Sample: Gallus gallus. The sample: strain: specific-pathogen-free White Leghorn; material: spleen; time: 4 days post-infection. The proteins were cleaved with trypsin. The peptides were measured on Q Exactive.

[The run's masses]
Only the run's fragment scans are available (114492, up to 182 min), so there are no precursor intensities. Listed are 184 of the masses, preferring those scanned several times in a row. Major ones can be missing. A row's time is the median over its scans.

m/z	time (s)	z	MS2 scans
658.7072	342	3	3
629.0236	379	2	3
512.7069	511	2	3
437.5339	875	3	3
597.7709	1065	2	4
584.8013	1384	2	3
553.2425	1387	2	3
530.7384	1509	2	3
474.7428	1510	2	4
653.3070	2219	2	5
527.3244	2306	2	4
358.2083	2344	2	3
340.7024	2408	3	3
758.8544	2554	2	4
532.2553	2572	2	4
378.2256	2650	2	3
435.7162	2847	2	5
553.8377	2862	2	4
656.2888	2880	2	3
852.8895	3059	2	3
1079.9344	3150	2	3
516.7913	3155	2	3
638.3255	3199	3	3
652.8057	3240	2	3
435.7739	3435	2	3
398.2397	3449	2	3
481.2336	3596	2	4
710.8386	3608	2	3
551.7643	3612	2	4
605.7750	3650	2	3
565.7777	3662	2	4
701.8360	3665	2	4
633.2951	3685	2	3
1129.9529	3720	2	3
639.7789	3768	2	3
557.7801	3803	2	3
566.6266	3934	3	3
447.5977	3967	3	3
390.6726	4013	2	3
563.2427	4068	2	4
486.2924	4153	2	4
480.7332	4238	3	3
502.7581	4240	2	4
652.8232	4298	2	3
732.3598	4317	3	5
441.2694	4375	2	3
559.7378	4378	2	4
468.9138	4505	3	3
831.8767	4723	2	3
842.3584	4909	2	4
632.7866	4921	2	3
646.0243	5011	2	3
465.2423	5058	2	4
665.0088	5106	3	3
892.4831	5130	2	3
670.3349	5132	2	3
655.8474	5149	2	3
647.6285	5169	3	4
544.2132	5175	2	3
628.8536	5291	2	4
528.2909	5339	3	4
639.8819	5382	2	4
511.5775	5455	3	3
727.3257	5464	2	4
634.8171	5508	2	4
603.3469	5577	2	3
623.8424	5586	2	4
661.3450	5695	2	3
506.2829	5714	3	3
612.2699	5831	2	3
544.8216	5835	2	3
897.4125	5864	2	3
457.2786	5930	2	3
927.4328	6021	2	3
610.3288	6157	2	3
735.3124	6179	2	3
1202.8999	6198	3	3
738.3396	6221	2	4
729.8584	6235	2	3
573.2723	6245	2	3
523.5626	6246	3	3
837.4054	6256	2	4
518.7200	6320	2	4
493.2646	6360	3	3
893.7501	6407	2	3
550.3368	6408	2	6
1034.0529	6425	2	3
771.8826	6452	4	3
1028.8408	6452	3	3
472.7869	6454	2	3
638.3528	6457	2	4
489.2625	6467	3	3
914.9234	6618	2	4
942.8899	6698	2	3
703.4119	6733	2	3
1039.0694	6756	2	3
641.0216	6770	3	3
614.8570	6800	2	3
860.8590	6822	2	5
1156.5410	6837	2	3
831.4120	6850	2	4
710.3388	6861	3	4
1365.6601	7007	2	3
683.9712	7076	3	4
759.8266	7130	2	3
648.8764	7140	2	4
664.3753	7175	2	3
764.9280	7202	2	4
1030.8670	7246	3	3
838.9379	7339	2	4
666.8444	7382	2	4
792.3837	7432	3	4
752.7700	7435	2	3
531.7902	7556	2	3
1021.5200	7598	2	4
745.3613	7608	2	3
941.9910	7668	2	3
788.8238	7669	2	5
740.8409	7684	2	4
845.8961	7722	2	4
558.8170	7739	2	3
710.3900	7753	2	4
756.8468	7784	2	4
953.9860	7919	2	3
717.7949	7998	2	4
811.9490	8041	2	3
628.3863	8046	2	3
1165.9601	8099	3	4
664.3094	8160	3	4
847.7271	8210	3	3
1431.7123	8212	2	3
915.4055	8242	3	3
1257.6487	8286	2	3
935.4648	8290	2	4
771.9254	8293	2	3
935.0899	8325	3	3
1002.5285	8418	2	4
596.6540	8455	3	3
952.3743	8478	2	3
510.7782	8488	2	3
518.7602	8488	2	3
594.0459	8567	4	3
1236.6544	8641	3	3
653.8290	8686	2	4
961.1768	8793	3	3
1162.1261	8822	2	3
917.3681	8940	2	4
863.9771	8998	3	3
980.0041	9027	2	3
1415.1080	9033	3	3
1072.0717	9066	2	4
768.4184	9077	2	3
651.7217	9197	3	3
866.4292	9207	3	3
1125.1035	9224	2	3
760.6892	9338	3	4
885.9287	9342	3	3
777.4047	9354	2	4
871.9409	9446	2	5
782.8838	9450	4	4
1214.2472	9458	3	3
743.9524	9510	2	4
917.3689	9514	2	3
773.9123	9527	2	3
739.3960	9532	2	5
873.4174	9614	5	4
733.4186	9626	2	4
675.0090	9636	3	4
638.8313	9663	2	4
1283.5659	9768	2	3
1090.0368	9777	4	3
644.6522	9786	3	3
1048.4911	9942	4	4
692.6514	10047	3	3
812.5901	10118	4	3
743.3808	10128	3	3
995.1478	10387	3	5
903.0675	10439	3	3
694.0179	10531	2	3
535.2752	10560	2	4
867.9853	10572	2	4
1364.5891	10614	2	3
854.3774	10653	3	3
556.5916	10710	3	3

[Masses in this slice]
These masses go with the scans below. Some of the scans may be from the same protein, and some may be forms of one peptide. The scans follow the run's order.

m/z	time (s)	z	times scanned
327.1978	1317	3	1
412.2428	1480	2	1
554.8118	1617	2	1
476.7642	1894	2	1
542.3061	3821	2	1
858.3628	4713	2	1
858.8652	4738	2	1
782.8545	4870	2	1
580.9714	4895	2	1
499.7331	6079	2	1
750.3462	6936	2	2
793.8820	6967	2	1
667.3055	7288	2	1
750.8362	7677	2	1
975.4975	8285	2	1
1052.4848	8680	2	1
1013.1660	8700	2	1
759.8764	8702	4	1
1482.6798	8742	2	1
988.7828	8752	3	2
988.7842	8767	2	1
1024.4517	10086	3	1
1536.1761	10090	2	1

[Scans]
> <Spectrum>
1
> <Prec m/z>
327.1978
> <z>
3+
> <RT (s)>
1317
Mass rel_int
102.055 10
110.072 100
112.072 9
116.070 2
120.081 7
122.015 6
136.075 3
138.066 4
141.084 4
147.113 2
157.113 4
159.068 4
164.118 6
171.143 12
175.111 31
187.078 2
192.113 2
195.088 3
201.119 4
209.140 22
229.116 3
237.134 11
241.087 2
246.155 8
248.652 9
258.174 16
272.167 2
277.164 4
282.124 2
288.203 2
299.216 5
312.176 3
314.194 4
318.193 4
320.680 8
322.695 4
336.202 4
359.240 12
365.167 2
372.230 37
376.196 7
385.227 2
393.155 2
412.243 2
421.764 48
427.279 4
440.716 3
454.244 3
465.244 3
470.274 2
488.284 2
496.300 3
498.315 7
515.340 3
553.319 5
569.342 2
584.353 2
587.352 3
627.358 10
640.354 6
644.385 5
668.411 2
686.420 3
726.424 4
Call: HVVEALRR (very strong)
Explained peaks: 102.055 [immonium E], 110.072 [immonium H], 209.140 [a(2)], 229.116 [internal VE], 237.134 [b(2)], 258.174 [y(4)(2+)], 314.194 [y(2)-NH3], 318.193 [b(3)-H2O], 322.695 [y(5)(2+)], 336.202 [b(3)], 372.230 [y(6)(2+)], 421.764 [y(7)(2+)], 427.279 [y(3)-NH3], 465.244 [b(4)], 470.274 [internal EALR], 498.315 [y(4)-NH3], 515.340 [y(4)], 627.358 [y(5)-NH3], 644.385 [y(5)], 726.424 [y(6)-NH3]

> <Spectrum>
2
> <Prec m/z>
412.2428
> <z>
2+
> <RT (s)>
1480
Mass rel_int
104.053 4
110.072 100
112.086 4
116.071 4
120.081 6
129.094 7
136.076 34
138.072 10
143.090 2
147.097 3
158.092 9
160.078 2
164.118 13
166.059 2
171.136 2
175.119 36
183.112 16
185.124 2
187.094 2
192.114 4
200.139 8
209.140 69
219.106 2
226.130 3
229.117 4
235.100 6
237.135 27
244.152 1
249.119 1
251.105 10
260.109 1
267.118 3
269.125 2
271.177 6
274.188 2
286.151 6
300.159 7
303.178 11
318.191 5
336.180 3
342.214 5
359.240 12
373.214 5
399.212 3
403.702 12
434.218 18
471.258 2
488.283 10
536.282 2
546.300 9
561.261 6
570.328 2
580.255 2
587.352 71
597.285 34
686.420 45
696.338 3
Relative to scan 1, the neutral mass is about 156.10 Da lighter. Recurring here: that scan's b(2). Shifted by that mass: that scan's y(4) to 359.240 (y(3) here), y(5) to 488.283 (y(4) here).
Call: HVVEALR (very strong)
Explained peaks: 110.072 [immonium H], 112.086 [immonium R-NH3], 158.092 [y(1)-NH3], 175.119 [y(1)], 209.140 [a(2)], 229.117 [internal VE], 237.135 [b(2)], 271.177 [y(2)-NH3], 318.191 [b(3)-H2O], 342.214 [y(3)-NH3], 359.240 [y(3)], 471.258 [y(4)-NH3], 488.283 [y(4)], 536.282 [b(5)], 570.328 [y(5)-NH3], 587.352 [y(5)], 686.420 [y(6)]

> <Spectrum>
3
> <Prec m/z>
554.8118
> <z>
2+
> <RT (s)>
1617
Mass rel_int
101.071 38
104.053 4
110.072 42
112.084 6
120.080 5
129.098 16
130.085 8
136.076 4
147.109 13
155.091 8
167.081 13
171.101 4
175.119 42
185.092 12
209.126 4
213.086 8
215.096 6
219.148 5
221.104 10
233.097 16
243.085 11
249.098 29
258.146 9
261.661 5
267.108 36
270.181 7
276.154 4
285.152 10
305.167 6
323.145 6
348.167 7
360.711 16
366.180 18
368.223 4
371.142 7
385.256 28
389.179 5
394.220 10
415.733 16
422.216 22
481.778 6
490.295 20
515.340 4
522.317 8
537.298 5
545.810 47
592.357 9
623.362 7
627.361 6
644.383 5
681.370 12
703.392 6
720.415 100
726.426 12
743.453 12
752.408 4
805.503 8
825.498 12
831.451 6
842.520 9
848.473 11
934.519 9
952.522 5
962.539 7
Against scan 1, the neutral mass is about 129.04 Da heavier. The peaks in common include that scan's y(4) and y(5). Moved by the same mass: scan 1's b(2) to 366.180 (b(3) here).
Call: EHVVEALRR (strong)
Explained peaks: 110.072 [immonium H], 175.119 [y(1)], 249.098 [b(2)-H2O], 267.108 [b(2)], 348.167 [b(3)-H2O], 366.180 [b(3)], 481.778 [y(8)-NH3(2+)], 490.295 [y(8)(2+)], 515.340 [y(4)], 545.810 [p-H2O(2+)], 627.361 [y(5)-NH3], 644.383 [y(5)], 726.426 [y(6)-NH3], 743.453 [y(6)], 825.498 [y(7)-NH3], 842.520 [y(7)], 934.519 [b(8)], 962.539 [y(8)-NH3]

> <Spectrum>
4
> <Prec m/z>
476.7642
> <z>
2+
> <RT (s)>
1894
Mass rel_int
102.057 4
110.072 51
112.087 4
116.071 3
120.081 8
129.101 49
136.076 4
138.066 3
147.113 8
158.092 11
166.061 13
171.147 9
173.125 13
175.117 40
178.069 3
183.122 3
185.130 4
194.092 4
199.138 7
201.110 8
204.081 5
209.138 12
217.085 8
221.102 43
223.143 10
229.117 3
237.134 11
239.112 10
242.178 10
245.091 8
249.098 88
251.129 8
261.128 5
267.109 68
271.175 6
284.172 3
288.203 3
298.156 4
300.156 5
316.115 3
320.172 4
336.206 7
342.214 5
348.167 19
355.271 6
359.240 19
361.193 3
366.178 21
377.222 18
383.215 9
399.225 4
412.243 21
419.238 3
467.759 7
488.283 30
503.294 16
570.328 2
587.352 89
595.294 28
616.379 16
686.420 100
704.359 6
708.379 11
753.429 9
Relative to scan 2, the neutral mass is about 129.04 Da heavier. Shared peaks include that scan's y(1), y(3), y(4), y(5) and y(6). Shifted by that mass: that scan's b(2) to 366.178 (b(3) here).
Call: EHVVEALR (very strong)
Explained peaks: 102.057 [a(1)], 110.072 [immonium H], 112.087 [immonium R-NH3], 158.092 [y(1)-NH3], 175.117 [y(1)], 185.130 [internal AL], 209.138 [internal HV-CO], 229.117 [internal VE], 237.134 [internal HV], 239.112 [a(2)], 249.098 [b(2)-H2O], 267.109 [b(2)], 271.175 [y(2)-NH3], 288.203 [y(2)], 300.156 [internal VEA], 336.206 [internal HVV], 342.214 [y(3)-NH3], 348.167 [b(3)-H2O], 359.240 [y(3)], 366.178 [b(3)], 399.225 [internal VVEA], 412.243 [y(7)(2+)], 467.759 [p-H2O(2+)], 488.283 [y(4)], 570.328 [y(5)-NH3], 587.352 [y(5)], 686.420 [y(6)]

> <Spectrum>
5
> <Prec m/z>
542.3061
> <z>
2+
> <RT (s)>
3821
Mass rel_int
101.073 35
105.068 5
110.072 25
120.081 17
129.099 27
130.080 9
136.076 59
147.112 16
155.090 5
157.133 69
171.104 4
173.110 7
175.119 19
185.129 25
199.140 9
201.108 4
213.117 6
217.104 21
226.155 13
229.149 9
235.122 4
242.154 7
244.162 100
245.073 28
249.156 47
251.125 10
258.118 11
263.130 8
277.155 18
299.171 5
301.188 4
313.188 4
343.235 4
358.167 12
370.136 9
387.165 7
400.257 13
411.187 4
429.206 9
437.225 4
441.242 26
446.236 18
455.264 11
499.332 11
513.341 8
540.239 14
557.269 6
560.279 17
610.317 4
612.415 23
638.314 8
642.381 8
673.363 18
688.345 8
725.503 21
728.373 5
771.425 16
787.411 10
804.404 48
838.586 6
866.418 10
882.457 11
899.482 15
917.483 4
Call: ALQEELGVPK (very strong)
Explained peaks: 147.112 [y(1)], 157.133 [a(2)], 185.129 [b(2)], 226.155 [y(2)-H2O], 244.162 [y(2)], 313.188 [b(3)], 343.235 [y(3)], 400.257 [y(4)], 441.242 [y(8)-H2O(2+)], 513.341 [y(5)], 642.381 [y(6)], 771.425 [y(7)], 882.457 [y(8)-NH3], 899.482 [y(8)]
Looks chimeric with: YIMLNPSSR (2+), giving 175.119 [y(1)], 277.155 [b(2)], 446.236 [y(4)], 560.279 [y(5)], 673.363 [y(6)], 804.404 [y(7)], 917.483 [y(8)]

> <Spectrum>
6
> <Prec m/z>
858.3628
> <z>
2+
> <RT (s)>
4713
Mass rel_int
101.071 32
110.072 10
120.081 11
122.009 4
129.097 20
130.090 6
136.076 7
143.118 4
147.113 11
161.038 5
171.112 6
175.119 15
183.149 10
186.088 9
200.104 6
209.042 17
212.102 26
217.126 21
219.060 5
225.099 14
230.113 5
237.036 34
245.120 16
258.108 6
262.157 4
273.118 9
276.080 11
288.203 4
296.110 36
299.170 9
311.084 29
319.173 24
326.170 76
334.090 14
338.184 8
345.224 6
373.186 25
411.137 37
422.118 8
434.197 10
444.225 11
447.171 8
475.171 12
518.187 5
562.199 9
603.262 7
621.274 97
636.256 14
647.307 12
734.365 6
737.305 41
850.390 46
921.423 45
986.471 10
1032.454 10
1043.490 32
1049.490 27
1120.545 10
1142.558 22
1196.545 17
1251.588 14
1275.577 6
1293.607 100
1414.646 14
Call: C(+45.99)SGEPFQAITSDDSGR (strong)
Explained peaks: 101.071 [immonium Q], 120.081 [immonium F], 122.009 [a(1)], 175.119 [y(1)], 209.042 [a(2)], 237.036 [b(2)], 319.173 [y(3)], 373.186 [internal PFQ], 434.197 [y(4)], 444.225 [internal PFQA], 636.256 [y(6)], 647.307 [y(12)(2+)], 737.305 [y(7)], 850.390 [y(8)], 921.423 [y(9)], 1032.454 [y(10)-NH3], 1049.490 [y(10)], 1196.545 [y(11)], 1293.607 [y(12)]

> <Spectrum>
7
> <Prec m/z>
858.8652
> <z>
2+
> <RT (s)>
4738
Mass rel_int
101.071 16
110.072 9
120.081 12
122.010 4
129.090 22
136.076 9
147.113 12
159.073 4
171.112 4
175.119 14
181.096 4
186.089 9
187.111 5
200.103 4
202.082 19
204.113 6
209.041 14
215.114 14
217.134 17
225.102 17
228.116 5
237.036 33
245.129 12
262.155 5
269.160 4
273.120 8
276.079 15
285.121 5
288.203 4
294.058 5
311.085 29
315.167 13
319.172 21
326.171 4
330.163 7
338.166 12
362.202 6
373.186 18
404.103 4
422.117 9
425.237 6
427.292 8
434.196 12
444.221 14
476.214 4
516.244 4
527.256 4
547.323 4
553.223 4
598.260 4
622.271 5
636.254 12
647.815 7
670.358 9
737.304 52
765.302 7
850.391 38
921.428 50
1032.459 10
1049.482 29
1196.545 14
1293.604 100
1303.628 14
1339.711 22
Call: C(+45.99)SGEPFQAITSDDSGR picked at isotope +1 (strong)
Explained peaks: 101.071 [immonium Q], 120.081 [immonium F], 122.010 [a(1)], 175.119 [y(1)], 200.103 [internal QA], 209.041 [a(2)], 215.114 [y(2)-NH3], 217.134 [internal PF-CO], 237.036 [b(2)], 245.129 [internal PF], 294.058 [b(3)], 319.172 [y(3)], 373.186 [internal PFQ], 434.196 [y(4)], 444.221 [internal PFQA], 516.244 [y(10)-H2O(2+)], 636.254 [y(6)], 737.304 [y(7)], 850.391 [y(8)], 921.428 [y(9)], 1032.459 [y(10)-NH3], 1049.482 [y(10)], 1196.545 [y(11)], 1293.604 [y(12)]

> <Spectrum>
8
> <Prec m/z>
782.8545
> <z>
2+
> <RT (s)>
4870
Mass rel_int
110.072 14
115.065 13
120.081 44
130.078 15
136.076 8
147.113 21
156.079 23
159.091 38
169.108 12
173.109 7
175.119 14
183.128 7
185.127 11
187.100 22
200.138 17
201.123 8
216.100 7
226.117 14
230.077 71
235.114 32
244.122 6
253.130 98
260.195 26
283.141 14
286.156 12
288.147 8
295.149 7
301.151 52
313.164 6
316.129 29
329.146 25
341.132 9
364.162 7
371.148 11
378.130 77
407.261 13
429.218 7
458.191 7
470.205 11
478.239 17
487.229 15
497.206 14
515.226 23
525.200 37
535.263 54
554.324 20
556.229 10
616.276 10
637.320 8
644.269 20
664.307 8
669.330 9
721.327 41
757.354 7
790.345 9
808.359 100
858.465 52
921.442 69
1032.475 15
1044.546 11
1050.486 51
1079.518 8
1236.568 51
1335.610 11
Call: GGDVWEISGEGPQPH (very strong)
Explained peaks: 110.072 [immonium H], 156.079 [y(1)], 159.091 [immonium W], 201.123 [internal IS], 226.117 [internal PQ], 230.077 [b(3)], 253.130 [y(2)], 283.141 [internal GPQ], 286.156 [internal VW], 301.151 [a(4)], 316.129 [internal WE], 329.146 [b(4)], 364.162 [y(3)-NH3], 478.239 [y(4)], 487.229 [a(5)], 515.226 [b(5)], 535.263 [y(5)], 616.276 [a(6)], 644.269 [b(6)], 664.307 [y(6)], 721.327 [y(7)], 757.354 [b(7)], 790.345 [y(8)-H2O], 808.359 [y(8)], 921.442 [y(9)], 1032.475 [y(10)-H2O], 1050.486 [y(10)], 1236.568 [y(11)]

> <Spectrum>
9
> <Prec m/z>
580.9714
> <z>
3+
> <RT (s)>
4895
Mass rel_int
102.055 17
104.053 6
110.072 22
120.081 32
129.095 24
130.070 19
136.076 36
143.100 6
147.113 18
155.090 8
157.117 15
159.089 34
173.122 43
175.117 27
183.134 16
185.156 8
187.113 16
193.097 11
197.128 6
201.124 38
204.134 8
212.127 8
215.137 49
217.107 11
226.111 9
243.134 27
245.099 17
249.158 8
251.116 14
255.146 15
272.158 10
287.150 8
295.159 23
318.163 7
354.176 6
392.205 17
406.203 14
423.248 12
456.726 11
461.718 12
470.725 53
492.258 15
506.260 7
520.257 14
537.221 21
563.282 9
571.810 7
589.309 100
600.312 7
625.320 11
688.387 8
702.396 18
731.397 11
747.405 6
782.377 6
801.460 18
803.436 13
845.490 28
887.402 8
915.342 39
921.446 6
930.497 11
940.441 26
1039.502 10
Call: FRPHSWEVLPGYPR (very strong)
Explained peaks: 102.055 [immonium E], 110.072 [immonium H], 120.081 [immonium F], 136.076 [immonium Y], 159.089 [immonium W], 175.117 [y(1)], 255.146 [y(2)-NH3], 287.150 [b(2)-NH3], 295.159 [y(5)(2+)], 406.203 [b(6)(2+)], 461.718 [b(7)-H2O(2+)], 470.725 [b(7)(2+)], 492.258 [y(4)], 520.257 [b(8)(2+)], 589.309 [y(5)], 625.320 [b(5)], 702.396 [y(6)], 801.460 [y(7)], 930.497 [y(8)], 940.441 [b(7)], 1039.502 [b(8)]

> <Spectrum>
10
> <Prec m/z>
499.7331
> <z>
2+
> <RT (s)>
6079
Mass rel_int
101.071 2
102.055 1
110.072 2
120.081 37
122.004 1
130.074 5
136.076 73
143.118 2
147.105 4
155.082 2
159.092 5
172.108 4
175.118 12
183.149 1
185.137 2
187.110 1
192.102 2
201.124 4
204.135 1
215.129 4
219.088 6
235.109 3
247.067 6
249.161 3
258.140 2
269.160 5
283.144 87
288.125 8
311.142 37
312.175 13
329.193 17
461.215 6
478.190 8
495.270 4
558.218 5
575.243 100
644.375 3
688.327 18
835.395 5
Call: YFIPC(+45.99)PGR (very strong)
Explained peaks: 120.081 [immonium F], 136.076 [immonium Y], 155.082 [internal PG], 175.118 [y(1)], 283.144 [a(2)], 288.125 [y(5)(2+)], 311.142 [b(2)], 329.193 [y(3)], 478.190 [y(4)], 558.218 [y(5)-NH3], 575.243 [y(5)], 688.327 [y(6)], 835.395 [y(7)]

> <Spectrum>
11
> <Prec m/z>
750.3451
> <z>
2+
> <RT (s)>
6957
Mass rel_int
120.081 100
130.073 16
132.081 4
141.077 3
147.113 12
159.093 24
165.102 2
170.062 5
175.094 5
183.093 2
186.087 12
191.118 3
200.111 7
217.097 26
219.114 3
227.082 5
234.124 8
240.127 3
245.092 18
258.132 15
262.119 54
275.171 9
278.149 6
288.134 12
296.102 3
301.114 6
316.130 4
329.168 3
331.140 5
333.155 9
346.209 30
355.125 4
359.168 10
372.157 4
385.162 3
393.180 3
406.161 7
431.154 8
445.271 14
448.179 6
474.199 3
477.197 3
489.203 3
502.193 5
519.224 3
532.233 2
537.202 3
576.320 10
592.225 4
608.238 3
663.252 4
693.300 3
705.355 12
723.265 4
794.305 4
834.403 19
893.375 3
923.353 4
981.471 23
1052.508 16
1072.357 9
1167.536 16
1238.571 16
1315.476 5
Call: FNADAFEEMVAQK (very strong)
Explained peaks: 120.081 [immonium F], 147.113 [y(1)], 186.087 [internal NA], 191.118 [internal AF-CO], 219.114 [internal AF], 234.124 [a(2)], 245.092 [b(2)-NH3], 262.119 [b(2)], 275.171 [y(2)], 301.114 [internal NAD], 316.130 [b(3)-NH3], 333.155 [b(3)], 346.209 [y(3)], 406.161 [internal FEE], 431.154 [b(4)-NH3], 448.179 [b(4)], 477.197 [internal AFEE], 489.203 [internal EEMV], 502.193 [b(5)-NH3], 519.224 [b(5)], 537.202 [internal FEEM], 576.320 [y(5)], 705.355 [y(6)], 834.403 [y(7)], 981.471 [y(8)], 1052.508 [y(9)], 1167.536 [y(10)], 1238.571 [y(11)]
Looks chimeric with: WGSVC(+45.99)DDNWDMK (2+), giving 331.140 [b(3)], 393.180 [y(3)], 693.300 [y(5)], 923.353 [y(7)], 1072.357 [y(8)], 1315.476 [y(11)]

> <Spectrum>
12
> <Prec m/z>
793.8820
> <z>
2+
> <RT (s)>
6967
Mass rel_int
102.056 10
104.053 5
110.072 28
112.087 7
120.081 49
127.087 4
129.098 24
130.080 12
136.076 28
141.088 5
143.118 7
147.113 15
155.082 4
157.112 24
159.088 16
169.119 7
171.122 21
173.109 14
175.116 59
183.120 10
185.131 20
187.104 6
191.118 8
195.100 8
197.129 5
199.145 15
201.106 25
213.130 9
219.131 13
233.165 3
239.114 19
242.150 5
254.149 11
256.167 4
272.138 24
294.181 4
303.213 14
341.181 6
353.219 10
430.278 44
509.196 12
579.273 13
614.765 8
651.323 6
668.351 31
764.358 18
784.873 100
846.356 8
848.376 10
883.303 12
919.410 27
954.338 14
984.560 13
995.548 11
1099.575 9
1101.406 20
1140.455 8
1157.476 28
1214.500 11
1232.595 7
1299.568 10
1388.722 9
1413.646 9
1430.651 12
Call: RPWLDAGPC(+45.99)DAALR (very strong)
Explained peaks: 112.087 [immonium R-NH3], 175.116 [y(1)], 256.167 [internal AAL], 430.278 [y(4)], 614.765 [b(11)(2+)], 651.323 [b(5)-NH3], 668.351 [b(5)], 784.873 [p-H2O(2+)], 848.376 [y(8)], 919.410 [y(9)], 1140.455 [b(10)-NH3], 1157.476 [b(10)], 1299.568 [b(12)], 1413.646 [y(13)-NH3], 1430.651 [y(13)]

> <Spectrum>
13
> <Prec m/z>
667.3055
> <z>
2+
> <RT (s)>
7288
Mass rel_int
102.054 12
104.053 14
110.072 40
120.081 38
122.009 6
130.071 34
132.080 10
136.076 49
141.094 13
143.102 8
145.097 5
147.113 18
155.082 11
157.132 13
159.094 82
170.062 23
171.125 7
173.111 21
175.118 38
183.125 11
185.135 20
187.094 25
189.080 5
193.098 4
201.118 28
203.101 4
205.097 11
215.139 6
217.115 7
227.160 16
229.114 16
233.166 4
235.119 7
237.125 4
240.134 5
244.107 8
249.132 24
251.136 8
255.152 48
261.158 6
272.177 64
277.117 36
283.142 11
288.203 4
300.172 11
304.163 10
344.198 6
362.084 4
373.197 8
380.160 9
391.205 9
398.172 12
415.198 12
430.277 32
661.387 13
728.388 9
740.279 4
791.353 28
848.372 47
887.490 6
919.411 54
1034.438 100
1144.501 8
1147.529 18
Relative to scan 12, this peptide measures about 253.15 Da lighter. The peaks in common include that scan's y(1), y(4), y(8) and y(9). Shifted by that mass: scan 12's b(5) to 415.198 (b(3) here).
Call: WLDAGPC(+45.99)DAALR (very strong)
Explained peaks: 155.082 [internal GP], 159.094 [immonium W], 175.118 [y(1)], 272.177 [a(2)], 288.203 [y(2)], 300.172 [b(2)], 362.084 [internal PC(+45.99)D], 415.198 [b(3)], 430.277 [y(4)], 791.353 [y(7)], 848.372 [y(8)], 919.411 [y(9)], 1034.438 [y(10)], 1147.529 [y(11)]

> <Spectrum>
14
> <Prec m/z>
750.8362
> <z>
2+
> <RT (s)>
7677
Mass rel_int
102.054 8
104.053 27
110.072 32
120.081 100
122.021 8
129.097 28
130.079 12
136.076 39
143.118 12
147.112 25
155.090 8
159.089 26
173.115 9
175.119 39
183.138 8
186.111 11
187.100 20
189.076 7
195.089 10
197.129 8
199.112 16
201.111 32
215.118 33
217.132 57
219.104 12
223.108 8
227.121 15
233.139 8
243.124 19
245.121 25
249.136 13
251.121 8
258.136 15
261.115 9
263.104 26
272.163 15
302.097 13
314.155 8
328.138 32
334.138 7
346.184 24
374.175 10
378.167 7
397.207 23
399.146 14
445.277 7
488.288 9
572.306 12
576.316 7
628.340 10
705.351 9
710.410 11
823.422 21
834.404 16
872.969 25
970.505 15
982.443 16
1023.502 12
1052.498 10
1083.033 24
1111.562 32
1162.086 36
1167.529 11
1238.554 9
Relative to scan 11, the neutral mass is about 0.98 Da heavier. The peaks in common include scan 11's y(1), y(5), y(6), y(7), y(9), y(10) and y(11). Shifted by that mass: that scan's b(2) to 263.104, b(3) to 334.138.
Call: FN(+0.98)ADAFEEMVAQK (strong)
Explained peaks: 102.054 [immonium E], 104.053 [immonium M], 120.081 [immonium F], 147.112 [y(1)], 263.104 [b(2)], 302.097 [internal N(+0.98)AD], 334.138 [b(3)], 445.277 [y(4)], 576.316 [y(5)], 705.351 [y(6)], 834.404 [y(7)], 1052.498 [y(9)], 1167.529 [y(10)], 1238.554 [y(11)]

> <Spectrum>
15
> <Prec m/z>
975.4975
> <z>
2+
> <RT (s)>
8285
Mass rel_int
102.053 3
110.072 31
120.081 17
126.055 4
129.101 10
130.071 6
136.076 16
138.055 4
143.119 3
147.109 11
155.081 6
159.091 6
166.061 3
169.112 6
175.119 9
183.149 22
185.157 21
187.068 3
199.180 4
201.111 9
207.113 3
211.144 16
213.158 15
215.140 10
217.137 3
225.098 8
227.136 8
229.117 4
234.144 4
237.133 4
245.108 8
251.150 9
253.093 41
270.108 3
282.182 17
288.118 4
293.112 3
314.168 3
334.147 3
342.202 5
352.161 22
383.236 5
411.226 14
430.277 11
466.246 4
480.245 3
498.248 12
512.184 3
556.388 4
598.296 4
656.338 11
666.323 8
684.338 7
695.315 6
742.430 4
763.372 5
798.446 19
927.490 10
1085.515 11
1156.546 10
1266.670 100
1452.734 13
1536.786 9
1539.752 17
Call: PLAESWPELEGPVDAALR (very strong)
Explained peaks: 155.081 [internal GP], 159.091 [immonium W], 175.119 [y(1)], 183.149 [a(2)], 211.144 [b(2)], 270.108 [internal AES-H2O], 282.182 [b(3)], 288.118 [internal AES], 314.168 [internal LAE], 411.226 [b(4)], 430.277 [y(4)], 480.245 [b(5)-H2O], 656.338 [a(6)], 666.323 [b(6)-H2O], 684.338 [b(6)], 763.372 [b(7)-H2O], 798.446 [y(8)], 927.490 [y(9)], 1266.670 [y(12)]

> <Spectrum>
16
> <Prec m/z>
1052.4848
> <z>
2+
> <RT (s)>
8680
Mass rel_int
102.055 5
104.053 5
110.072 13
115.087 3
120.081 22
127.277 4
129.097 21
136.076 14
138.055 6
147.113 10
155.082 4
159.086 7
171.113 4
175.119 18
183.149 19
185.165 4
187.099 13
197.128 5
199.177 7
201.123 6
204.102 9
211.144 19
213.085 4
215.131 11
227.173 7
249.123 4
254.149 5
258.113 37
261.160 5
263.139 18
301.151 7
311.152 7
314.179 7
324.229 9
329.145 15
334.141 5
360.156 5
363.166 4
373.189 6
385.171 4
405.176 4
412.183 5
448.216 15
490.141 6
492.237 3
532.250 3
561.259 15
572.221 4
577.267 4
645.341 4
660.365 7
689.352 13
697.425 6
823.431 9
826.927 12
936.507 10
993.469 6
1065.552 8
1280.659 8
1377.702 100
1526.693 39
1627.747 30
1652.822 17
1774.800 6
Call: ADAAFTC(+45.99)PGSAELYVITGDR picked at isotope +1 (very strong)
Explained peaks: 102.055 [immonium E], 120.081 [immonium F], 136.076 [immonium Y], 155.082 [internal PG], 175.119 [y(1)], 249.123 [internal FT], 258.113 [b(3)], 263.139 [internal YV], 301.151 [a(4)], 329.145 [b(4)], 405.176 [internal DAAF], 448.216 [y(4)], 577.267 [b(6)], 660.365 [y(6)], 689.352 [y(13)(2+)], 823.431 [y(7)], 936.507 [y(8)], 1065.552 [y(9)], 1280.659 [y(12)], 1377.702 [y(13)], 1526.693 [y(14)], 1627.747 [y(15)], 1774.800 [y(16)]

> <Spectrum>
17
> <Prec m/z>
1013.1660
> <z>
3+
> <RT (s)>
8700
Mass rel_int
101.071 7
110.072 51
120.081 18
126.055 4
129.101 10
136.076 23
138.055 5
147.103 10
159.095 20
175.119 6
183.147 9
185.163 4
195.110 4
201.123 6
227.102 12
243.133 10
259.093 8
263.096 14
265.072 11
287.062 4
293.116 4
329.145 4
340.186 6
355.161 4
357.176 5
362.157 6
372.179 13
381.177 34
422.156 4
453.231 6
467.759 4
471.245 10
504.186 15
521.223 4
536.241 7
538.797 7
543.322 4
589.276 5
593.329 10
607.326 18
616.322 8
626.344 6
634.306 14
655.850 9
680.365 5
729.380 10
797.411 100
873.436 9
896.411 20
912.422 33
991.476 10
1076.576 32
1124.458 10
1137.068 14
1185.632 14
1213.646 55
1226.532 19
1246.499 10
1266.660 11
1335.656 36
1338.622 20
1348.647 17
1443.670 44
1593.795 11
Call: HRDVAELLAAHPPADPPSIAVDLFHC(+45.99)AQ picked at isotope +1 (weak)
Explained peaks: 101.071 [immonium Q], 110.072 [immonium H], 120.081 [immonium F], 201.123 [internal SI], 243.133 [internal EL], 287.062 [internal HC(+45.99)], 381.177 [internal PPAD], 467.759 [b(8)(2+)], 538.797 [b(10)(2+)], 607.326 [b(11)(2+)], 655.850 [b(12)(2+)], 797.411 [b(15)(2+)], 912.422 [y(17)(2+)], 1076.576 [b(10)], 1137.068 [b(22)(2+)], 1213.646 [b(11)], 1443.670 [y(13)], 1593.795 [b(15)]

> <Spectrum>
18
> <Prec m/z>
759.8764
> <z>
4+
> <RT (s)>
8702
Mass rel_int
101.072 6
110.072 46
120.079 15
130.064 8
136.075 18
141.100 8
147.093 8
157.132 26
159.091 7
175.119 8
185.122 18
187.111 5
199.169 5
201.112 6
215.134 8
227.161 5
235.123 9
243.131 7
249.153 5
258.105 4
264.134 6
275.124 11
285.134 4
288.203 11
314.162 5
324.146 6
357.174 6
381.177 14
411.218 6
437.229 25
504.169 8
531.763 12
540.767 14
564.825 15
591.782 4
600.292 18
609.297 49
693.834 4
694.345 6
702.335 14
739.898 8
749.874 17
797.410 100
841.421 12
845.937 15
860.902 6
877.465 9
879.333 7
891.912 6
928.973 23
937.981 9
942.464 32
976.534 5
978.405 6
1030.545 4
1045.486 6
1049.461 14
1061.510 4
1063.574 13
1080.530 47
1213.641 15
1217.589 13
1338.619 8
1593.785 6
Call: HRDVAELLAAHPPADPPSIAVDLFHC(+45.99)AQ (strong)
Explained peaks: 101.072 [immonium Q], 110.072 [immonium H], 120.079 [immonium F], 381.177 [internal PPAD], 411.218 [b(7)(2+)], 504.169 [y(4)], 739.898 [b(14)(2+)], 797.410 [b(15)(2+)], 845.937 [b(16)(2+)], 928.973 [b(18)-H2O(2+)], 937.981 [b(18)(2+)], 978.405 [y(8)], 1049.461 [y(9)], 1213.641 [b(11)]

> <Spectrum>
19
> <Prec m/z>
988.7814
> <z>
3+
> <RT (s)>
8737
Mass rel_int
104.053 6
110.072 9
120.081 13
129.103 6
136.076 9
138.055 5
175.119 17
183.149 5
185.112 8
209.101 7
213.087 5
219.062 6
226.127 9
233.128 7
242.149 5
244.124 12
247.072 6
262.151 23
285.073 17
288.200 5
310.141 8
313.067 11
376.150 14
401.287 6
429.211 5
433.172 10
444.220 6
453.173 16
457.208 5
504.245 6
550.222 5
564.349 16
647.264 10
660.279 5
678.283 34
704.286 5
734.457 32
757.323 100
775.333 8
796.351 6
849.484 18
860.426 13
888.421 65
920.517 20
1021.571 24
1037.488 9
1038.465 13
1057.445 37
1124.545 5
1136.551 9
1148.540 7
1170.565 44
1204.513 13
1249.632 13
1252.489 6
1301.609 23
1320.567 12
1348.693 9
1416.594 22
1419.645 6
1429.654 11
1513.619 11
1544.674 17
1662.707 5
Call: HADEPQPLPYDGVDGAMC(+45.99)TADGIYLLR picked at isotope +1 (very strong)
Explained peaks: 104.053 [immonium M], 110.072 [immonium H], 136.076 [immonium Y], 175.119 [y(1)], 209.101 [b(2)], 288.200 [y(2)], 376.150 [internal PYD], 401.287 [y(3)], 433.172 [internal PYDG], 453.173 [b(4)], 550.222 [b(5)], 564.349 [y(4)], 647.264 [internal PYDGVD], 660.279 [b(6)-H2O], 678.283 [b(6)], 734.457 [y(6)], 757.323 [b(7)-H2O], 775.333 [b(7)], 796.351 [b(15)(2+)], 849.484 [y(7)], 860.426 [a(8)], 888.421 [b(8)], 920.517 [y(8)], 1021.571 [y(9)], 1038.465 [y(19)(2+)], 1148.540 [b(10)], 1170.565 [y(10)], 1301.609 [y(11)], 1320.567 [b(12)], 1419.645 [b(13)], 1429.654 [y(13)], 1544.674 [y(14)], 1662.707 [b(16)]

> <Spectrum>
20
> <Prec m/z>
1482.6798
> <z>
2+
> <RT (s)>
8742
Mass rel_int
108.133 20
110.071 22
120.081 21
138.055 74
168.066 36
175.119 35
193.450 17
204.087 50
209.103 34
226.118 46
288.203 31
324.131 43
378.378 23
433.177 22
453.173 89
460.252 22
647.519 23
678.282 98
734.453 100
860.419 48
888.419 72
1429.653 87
Call: HADEPQPLPYDGVDGAMC(+45.99)TADGIYLLR picked at isotope +1 (strong)
Explained peaks: 110.071 [immonium H], 175.119 [y(1)], 209.103 [b(2)], 226.118 [internal PQ], 288.203 [y(2)], 324.131 [b(3)], 453.173 [b(4)], 678.282 [b(6)], 734.453 [y(6)], 860.419 [a(8)], 888.419 [b(8)], 1429.653 [y(13)]

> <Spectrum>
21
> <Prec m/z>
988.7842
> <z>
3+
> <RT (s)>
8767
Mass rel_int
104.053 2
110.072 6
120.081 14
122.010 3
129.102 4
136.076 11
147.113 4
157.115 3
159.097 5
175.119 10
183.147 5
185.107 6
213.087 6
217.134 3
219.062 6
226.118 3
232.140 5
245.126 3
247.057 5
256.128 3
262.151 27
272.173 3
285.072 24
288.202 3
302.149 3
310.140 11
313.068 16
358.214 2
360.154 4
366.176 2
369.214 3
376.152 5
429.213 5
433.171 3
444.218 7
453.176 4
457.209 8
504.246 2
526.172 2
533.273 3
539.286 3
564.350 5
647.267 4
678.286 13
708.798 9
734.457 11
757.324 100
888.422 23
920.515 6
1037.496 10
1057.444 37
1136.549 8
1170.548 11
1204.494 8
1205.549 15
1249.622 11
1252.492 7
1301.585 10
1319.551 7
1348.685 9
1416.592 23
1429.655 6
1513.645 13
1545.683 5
Call: HADEPQPLPYDGVDGAMC(+45.99)TADGIYLLR picked at isotope +1 (strong)
Explained peaks: 104.053 [immonium M], 110.072 [immonium H], 136.076 [immonium Y], 175.119 [y(1)], 288.202 [y(2)], 376.152 [internal PYD], 433.171 [internal PYDG], 453.176 [b(4)], 564.350 [y(4)], 647.267 [internal PYDGVD], 678.286 [b(6)], 734.457 [y(6)], 757.324 [b(7)-H2O], 888.422 [b(8)], 920.515 [y(8)], 1170.548 [y(10)], 1301.585 [y(11)], 1429.655 [y(13)]

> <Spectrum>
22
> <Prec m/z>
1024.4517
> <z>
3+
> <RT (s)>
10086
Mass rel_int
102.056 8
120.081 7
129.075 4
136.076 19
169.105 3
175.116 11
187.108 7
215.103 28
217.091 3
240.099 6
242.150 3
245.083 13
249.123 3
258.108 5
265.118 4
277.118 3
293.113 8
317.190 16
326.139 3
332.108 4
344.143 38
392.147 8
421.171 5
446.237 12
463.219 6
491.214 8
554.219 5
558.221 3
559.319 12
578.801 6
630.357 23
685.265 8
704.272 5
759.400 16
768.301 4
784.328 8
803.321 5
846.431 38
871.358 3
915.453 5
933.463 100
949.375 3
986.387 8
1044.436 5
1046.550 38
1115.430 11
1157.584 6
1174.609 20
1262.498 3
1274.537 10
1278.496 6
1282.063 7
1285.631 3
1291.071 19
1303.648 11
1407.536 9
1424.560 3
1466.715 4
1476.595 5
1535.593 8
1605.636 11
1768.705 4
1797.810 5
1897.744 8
Call: VDEFPLC(+45.99)GHMVSDEYEQLSSEALEAAR (very strong)
Explained peaks: 102.056 [immonium E], 120.081 [immonium F], 136.076 [immonium Y], 187.108 [a(2)], 215.103 [b(2)], 240.099 [internal EQ-H2O], 242.150 [internal QL], 249.123 [internal EF-CO], 258.108 [internal EQ], 265.118 [internal EY-CO], 277.118 [internal EF], 293.113 [internal EY], 317.190 [y(3)], 332.108 [internal SDE], 344.143 [b(3)], 392.147 [internal DEF], 421.171 [internal YEQ], 446.237 [y(4)], 463.219 [a(4)], 491.214 [b(4)], 554.219 [internal PLC(+45.99)GH], 559.319 [y(5)], 578.801 [y(11)-H2O(2+)], 630.357 [y(6)], 685.265 [internal PLC(+45.99)GHM], 759.400 [y(7)], 803.321 [b(14)(2+)], 846.431 [y(8)], 915.453 [y(9)-H2O], 933.463 [y(9)], 949.375 [b(16)(2+)], 1044.436 [b(9)], 1046.550 [y(10)], 1157.584 [y(11)-NH3], 1174.609 [y(11)], 1274.537 [b(11)], 1282.063 [y(23)-H2O(2+)], 1285.631 [y(12)-H2O], 1291.071 [y(23)(2+)], 1303.648 [y(12)], 1466.715 [y(13)], 1476.595 [b(13)], 1605.636 [b(14)], 1768.705 [b(15)], 1797.810 [y(16)], 1897.744 [b(16)]

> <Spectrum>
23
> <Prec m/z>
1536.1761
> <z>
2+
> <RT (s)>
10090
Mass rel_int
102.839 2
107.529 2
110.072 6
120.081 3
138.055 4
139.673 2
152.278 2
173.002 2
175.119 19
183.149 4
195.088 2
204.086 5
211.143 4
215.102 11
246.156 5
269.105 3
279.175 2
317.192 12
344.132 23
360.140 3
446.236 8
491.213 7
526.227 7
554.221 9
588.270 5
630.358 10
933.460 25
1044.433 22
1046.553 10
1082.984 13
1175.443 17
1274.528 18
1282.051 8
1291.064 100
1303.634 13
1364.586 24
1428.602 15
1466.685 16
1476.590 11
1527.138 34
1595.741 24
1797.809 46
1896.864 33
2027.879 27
The same neutral mass as scan 22, in a different charge state and at about the same time. The peaks in common include scan 22's y(4), y(6), y(9), y(10), y(12), y(13), y(16) and y(23)(2+).
Call: VDEFPLC(+45.99)GHMVSDEYEQLSSEALEAAR (very strong)
Explained peaks: 110.072 [immonium H], 120.081 [immonium F], 175.119 [y(1)], 183.149 [internal PL-CO], 195.088 [internal GH], 211.143 [internal PL], 215.102 [b(2)], 246.156 [y(2)], 269.105 [internal HM], 317.192 [y(3)], 360.140 [internal PLC(+45.99)], 446.236 [y(4)], 491.213 [b(4)], 554.221 [internal PLC(+45.99)GH], 588.270 [b(5)], 630.358 [y(6)], 933.460 [y(9)], 1044.433 [b(9)], 1046.553 [y(10)], 1082.984 [y(19)(2+)], 1274.528 [b(11)], 1282.051 [y(23)-H2O(2+)], 1291.064 [y(23)(2+)], 1303.634 [y(12)], 1364.586 [y(24)(2+)], 1466.685 [y(13)], 1476.590 [b(13)], 1595.741 [y(14)], 1797.809 [y(16)], 1896.864 [y(17)]

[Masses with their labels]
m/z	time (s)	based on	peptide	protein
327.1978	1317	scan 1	HVVEALRR	RPL10
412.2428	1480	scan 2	HVVEALR	RPL10
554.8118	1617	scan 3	EHVVEALRR	RPL10
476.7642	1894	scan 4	EHVVEALR	RPL10
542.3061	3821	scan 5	ALQEELGVPK	Hemopexin (A0A8V0X997)
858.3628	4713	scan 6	C(+45.99)SGEPFQAITSDDSGR	Hemopexin (A0A8V0X997)
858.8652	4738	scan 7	C(+45.99)SGEPFQAITSDDSGR picked at isotope +1	Hemopexin (A0A8V0X997)
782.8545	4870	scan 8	GGDVWEISGEGPQPH	Hemopexin (A0A8V0X997)
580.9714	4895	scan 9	FRPHSWEVLPGYPR	Hemopexin (A0A8V0X997)
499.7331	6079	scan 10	YFIPC(+45.99)PGR	Hemopexin (A0A8V0X997)
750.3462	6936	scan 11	FNADAFEEMVAQK	RPL10
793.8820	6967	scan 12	RPWLDAGPC(+45.99)DAALR	Hemopexin (A0A8V0X997)
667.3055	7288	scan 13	WLDAGPC(+45.99)DAALR	Hemopexin (A0A8V0X997)
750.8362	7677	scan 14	FN(+0.98)ADAFEEMVAQK	RPL10
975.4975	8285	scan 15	PLAESWPELEGPVDAALR	Hemopexin (A0A8V0X997)
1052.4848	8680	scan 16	ADAAFTC(+45.99)PGSAELYVITGDR picked at isotope +1	Hemopexin (A0A8V0X997)
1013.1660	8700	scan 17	HRDVAELLAAHPPADPPSIAVDLFHC(+45.99)AQ picked at isotope +1 (uncertain)	Hemopexin (A0A8V0X997), if the peptide is right
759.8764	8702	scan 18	HRDVAELLAAHPPADPPSIAVDLFHC(+45.99)AQ	Hemopexin (A0A8V0X997)
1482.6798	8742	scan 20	HADEPQPLPYDGVDGAMC(+45.99)TADGIYLLR picked at isotope +1	Hemopexin (A0A8V0X997)
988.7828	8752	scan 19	HADEPQPLPYDGVDGAMC(+45.99)TADGIYLLR picked at isotope +1	Hemopexin (A0A8V0X997)
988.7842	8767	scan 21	HADEPQPLPYDGVDGAMC(+45.99)TADGIYLLR picked at isotope +1	Hemopexin (A0A8V0X997)
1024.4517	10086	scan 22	VDEFPLC(+45.99)GHMVSDEYEQLSSEALEAAR	RPL10
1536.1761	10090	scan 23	VDEFPLC(+45.99)GHMVSDEYEQLSSEALEAAR	RPL10

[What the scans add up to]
- Scans 1, 2, 3, 4, 11, 14, 22 and 23: 6 peptides of Large ribosomal subunit protein uL16 (RPL10, Q08200). These scans cover residues 38-64, 141-149 and 171-183 of its 210 residues.
- Scans 5, 6, 7, 8, 9, 10, 12, 13, 15, 16, 18, 19, 20 and 21: 11 peptides of Hemopexin (A0A8V0X997). These scans cover residues 73-87, 90-107, 198-211, 227-240, 245-252, 268-283, 355-384, 396-422 and 429-456 of its 456 residues. Scan 17 may belong here too.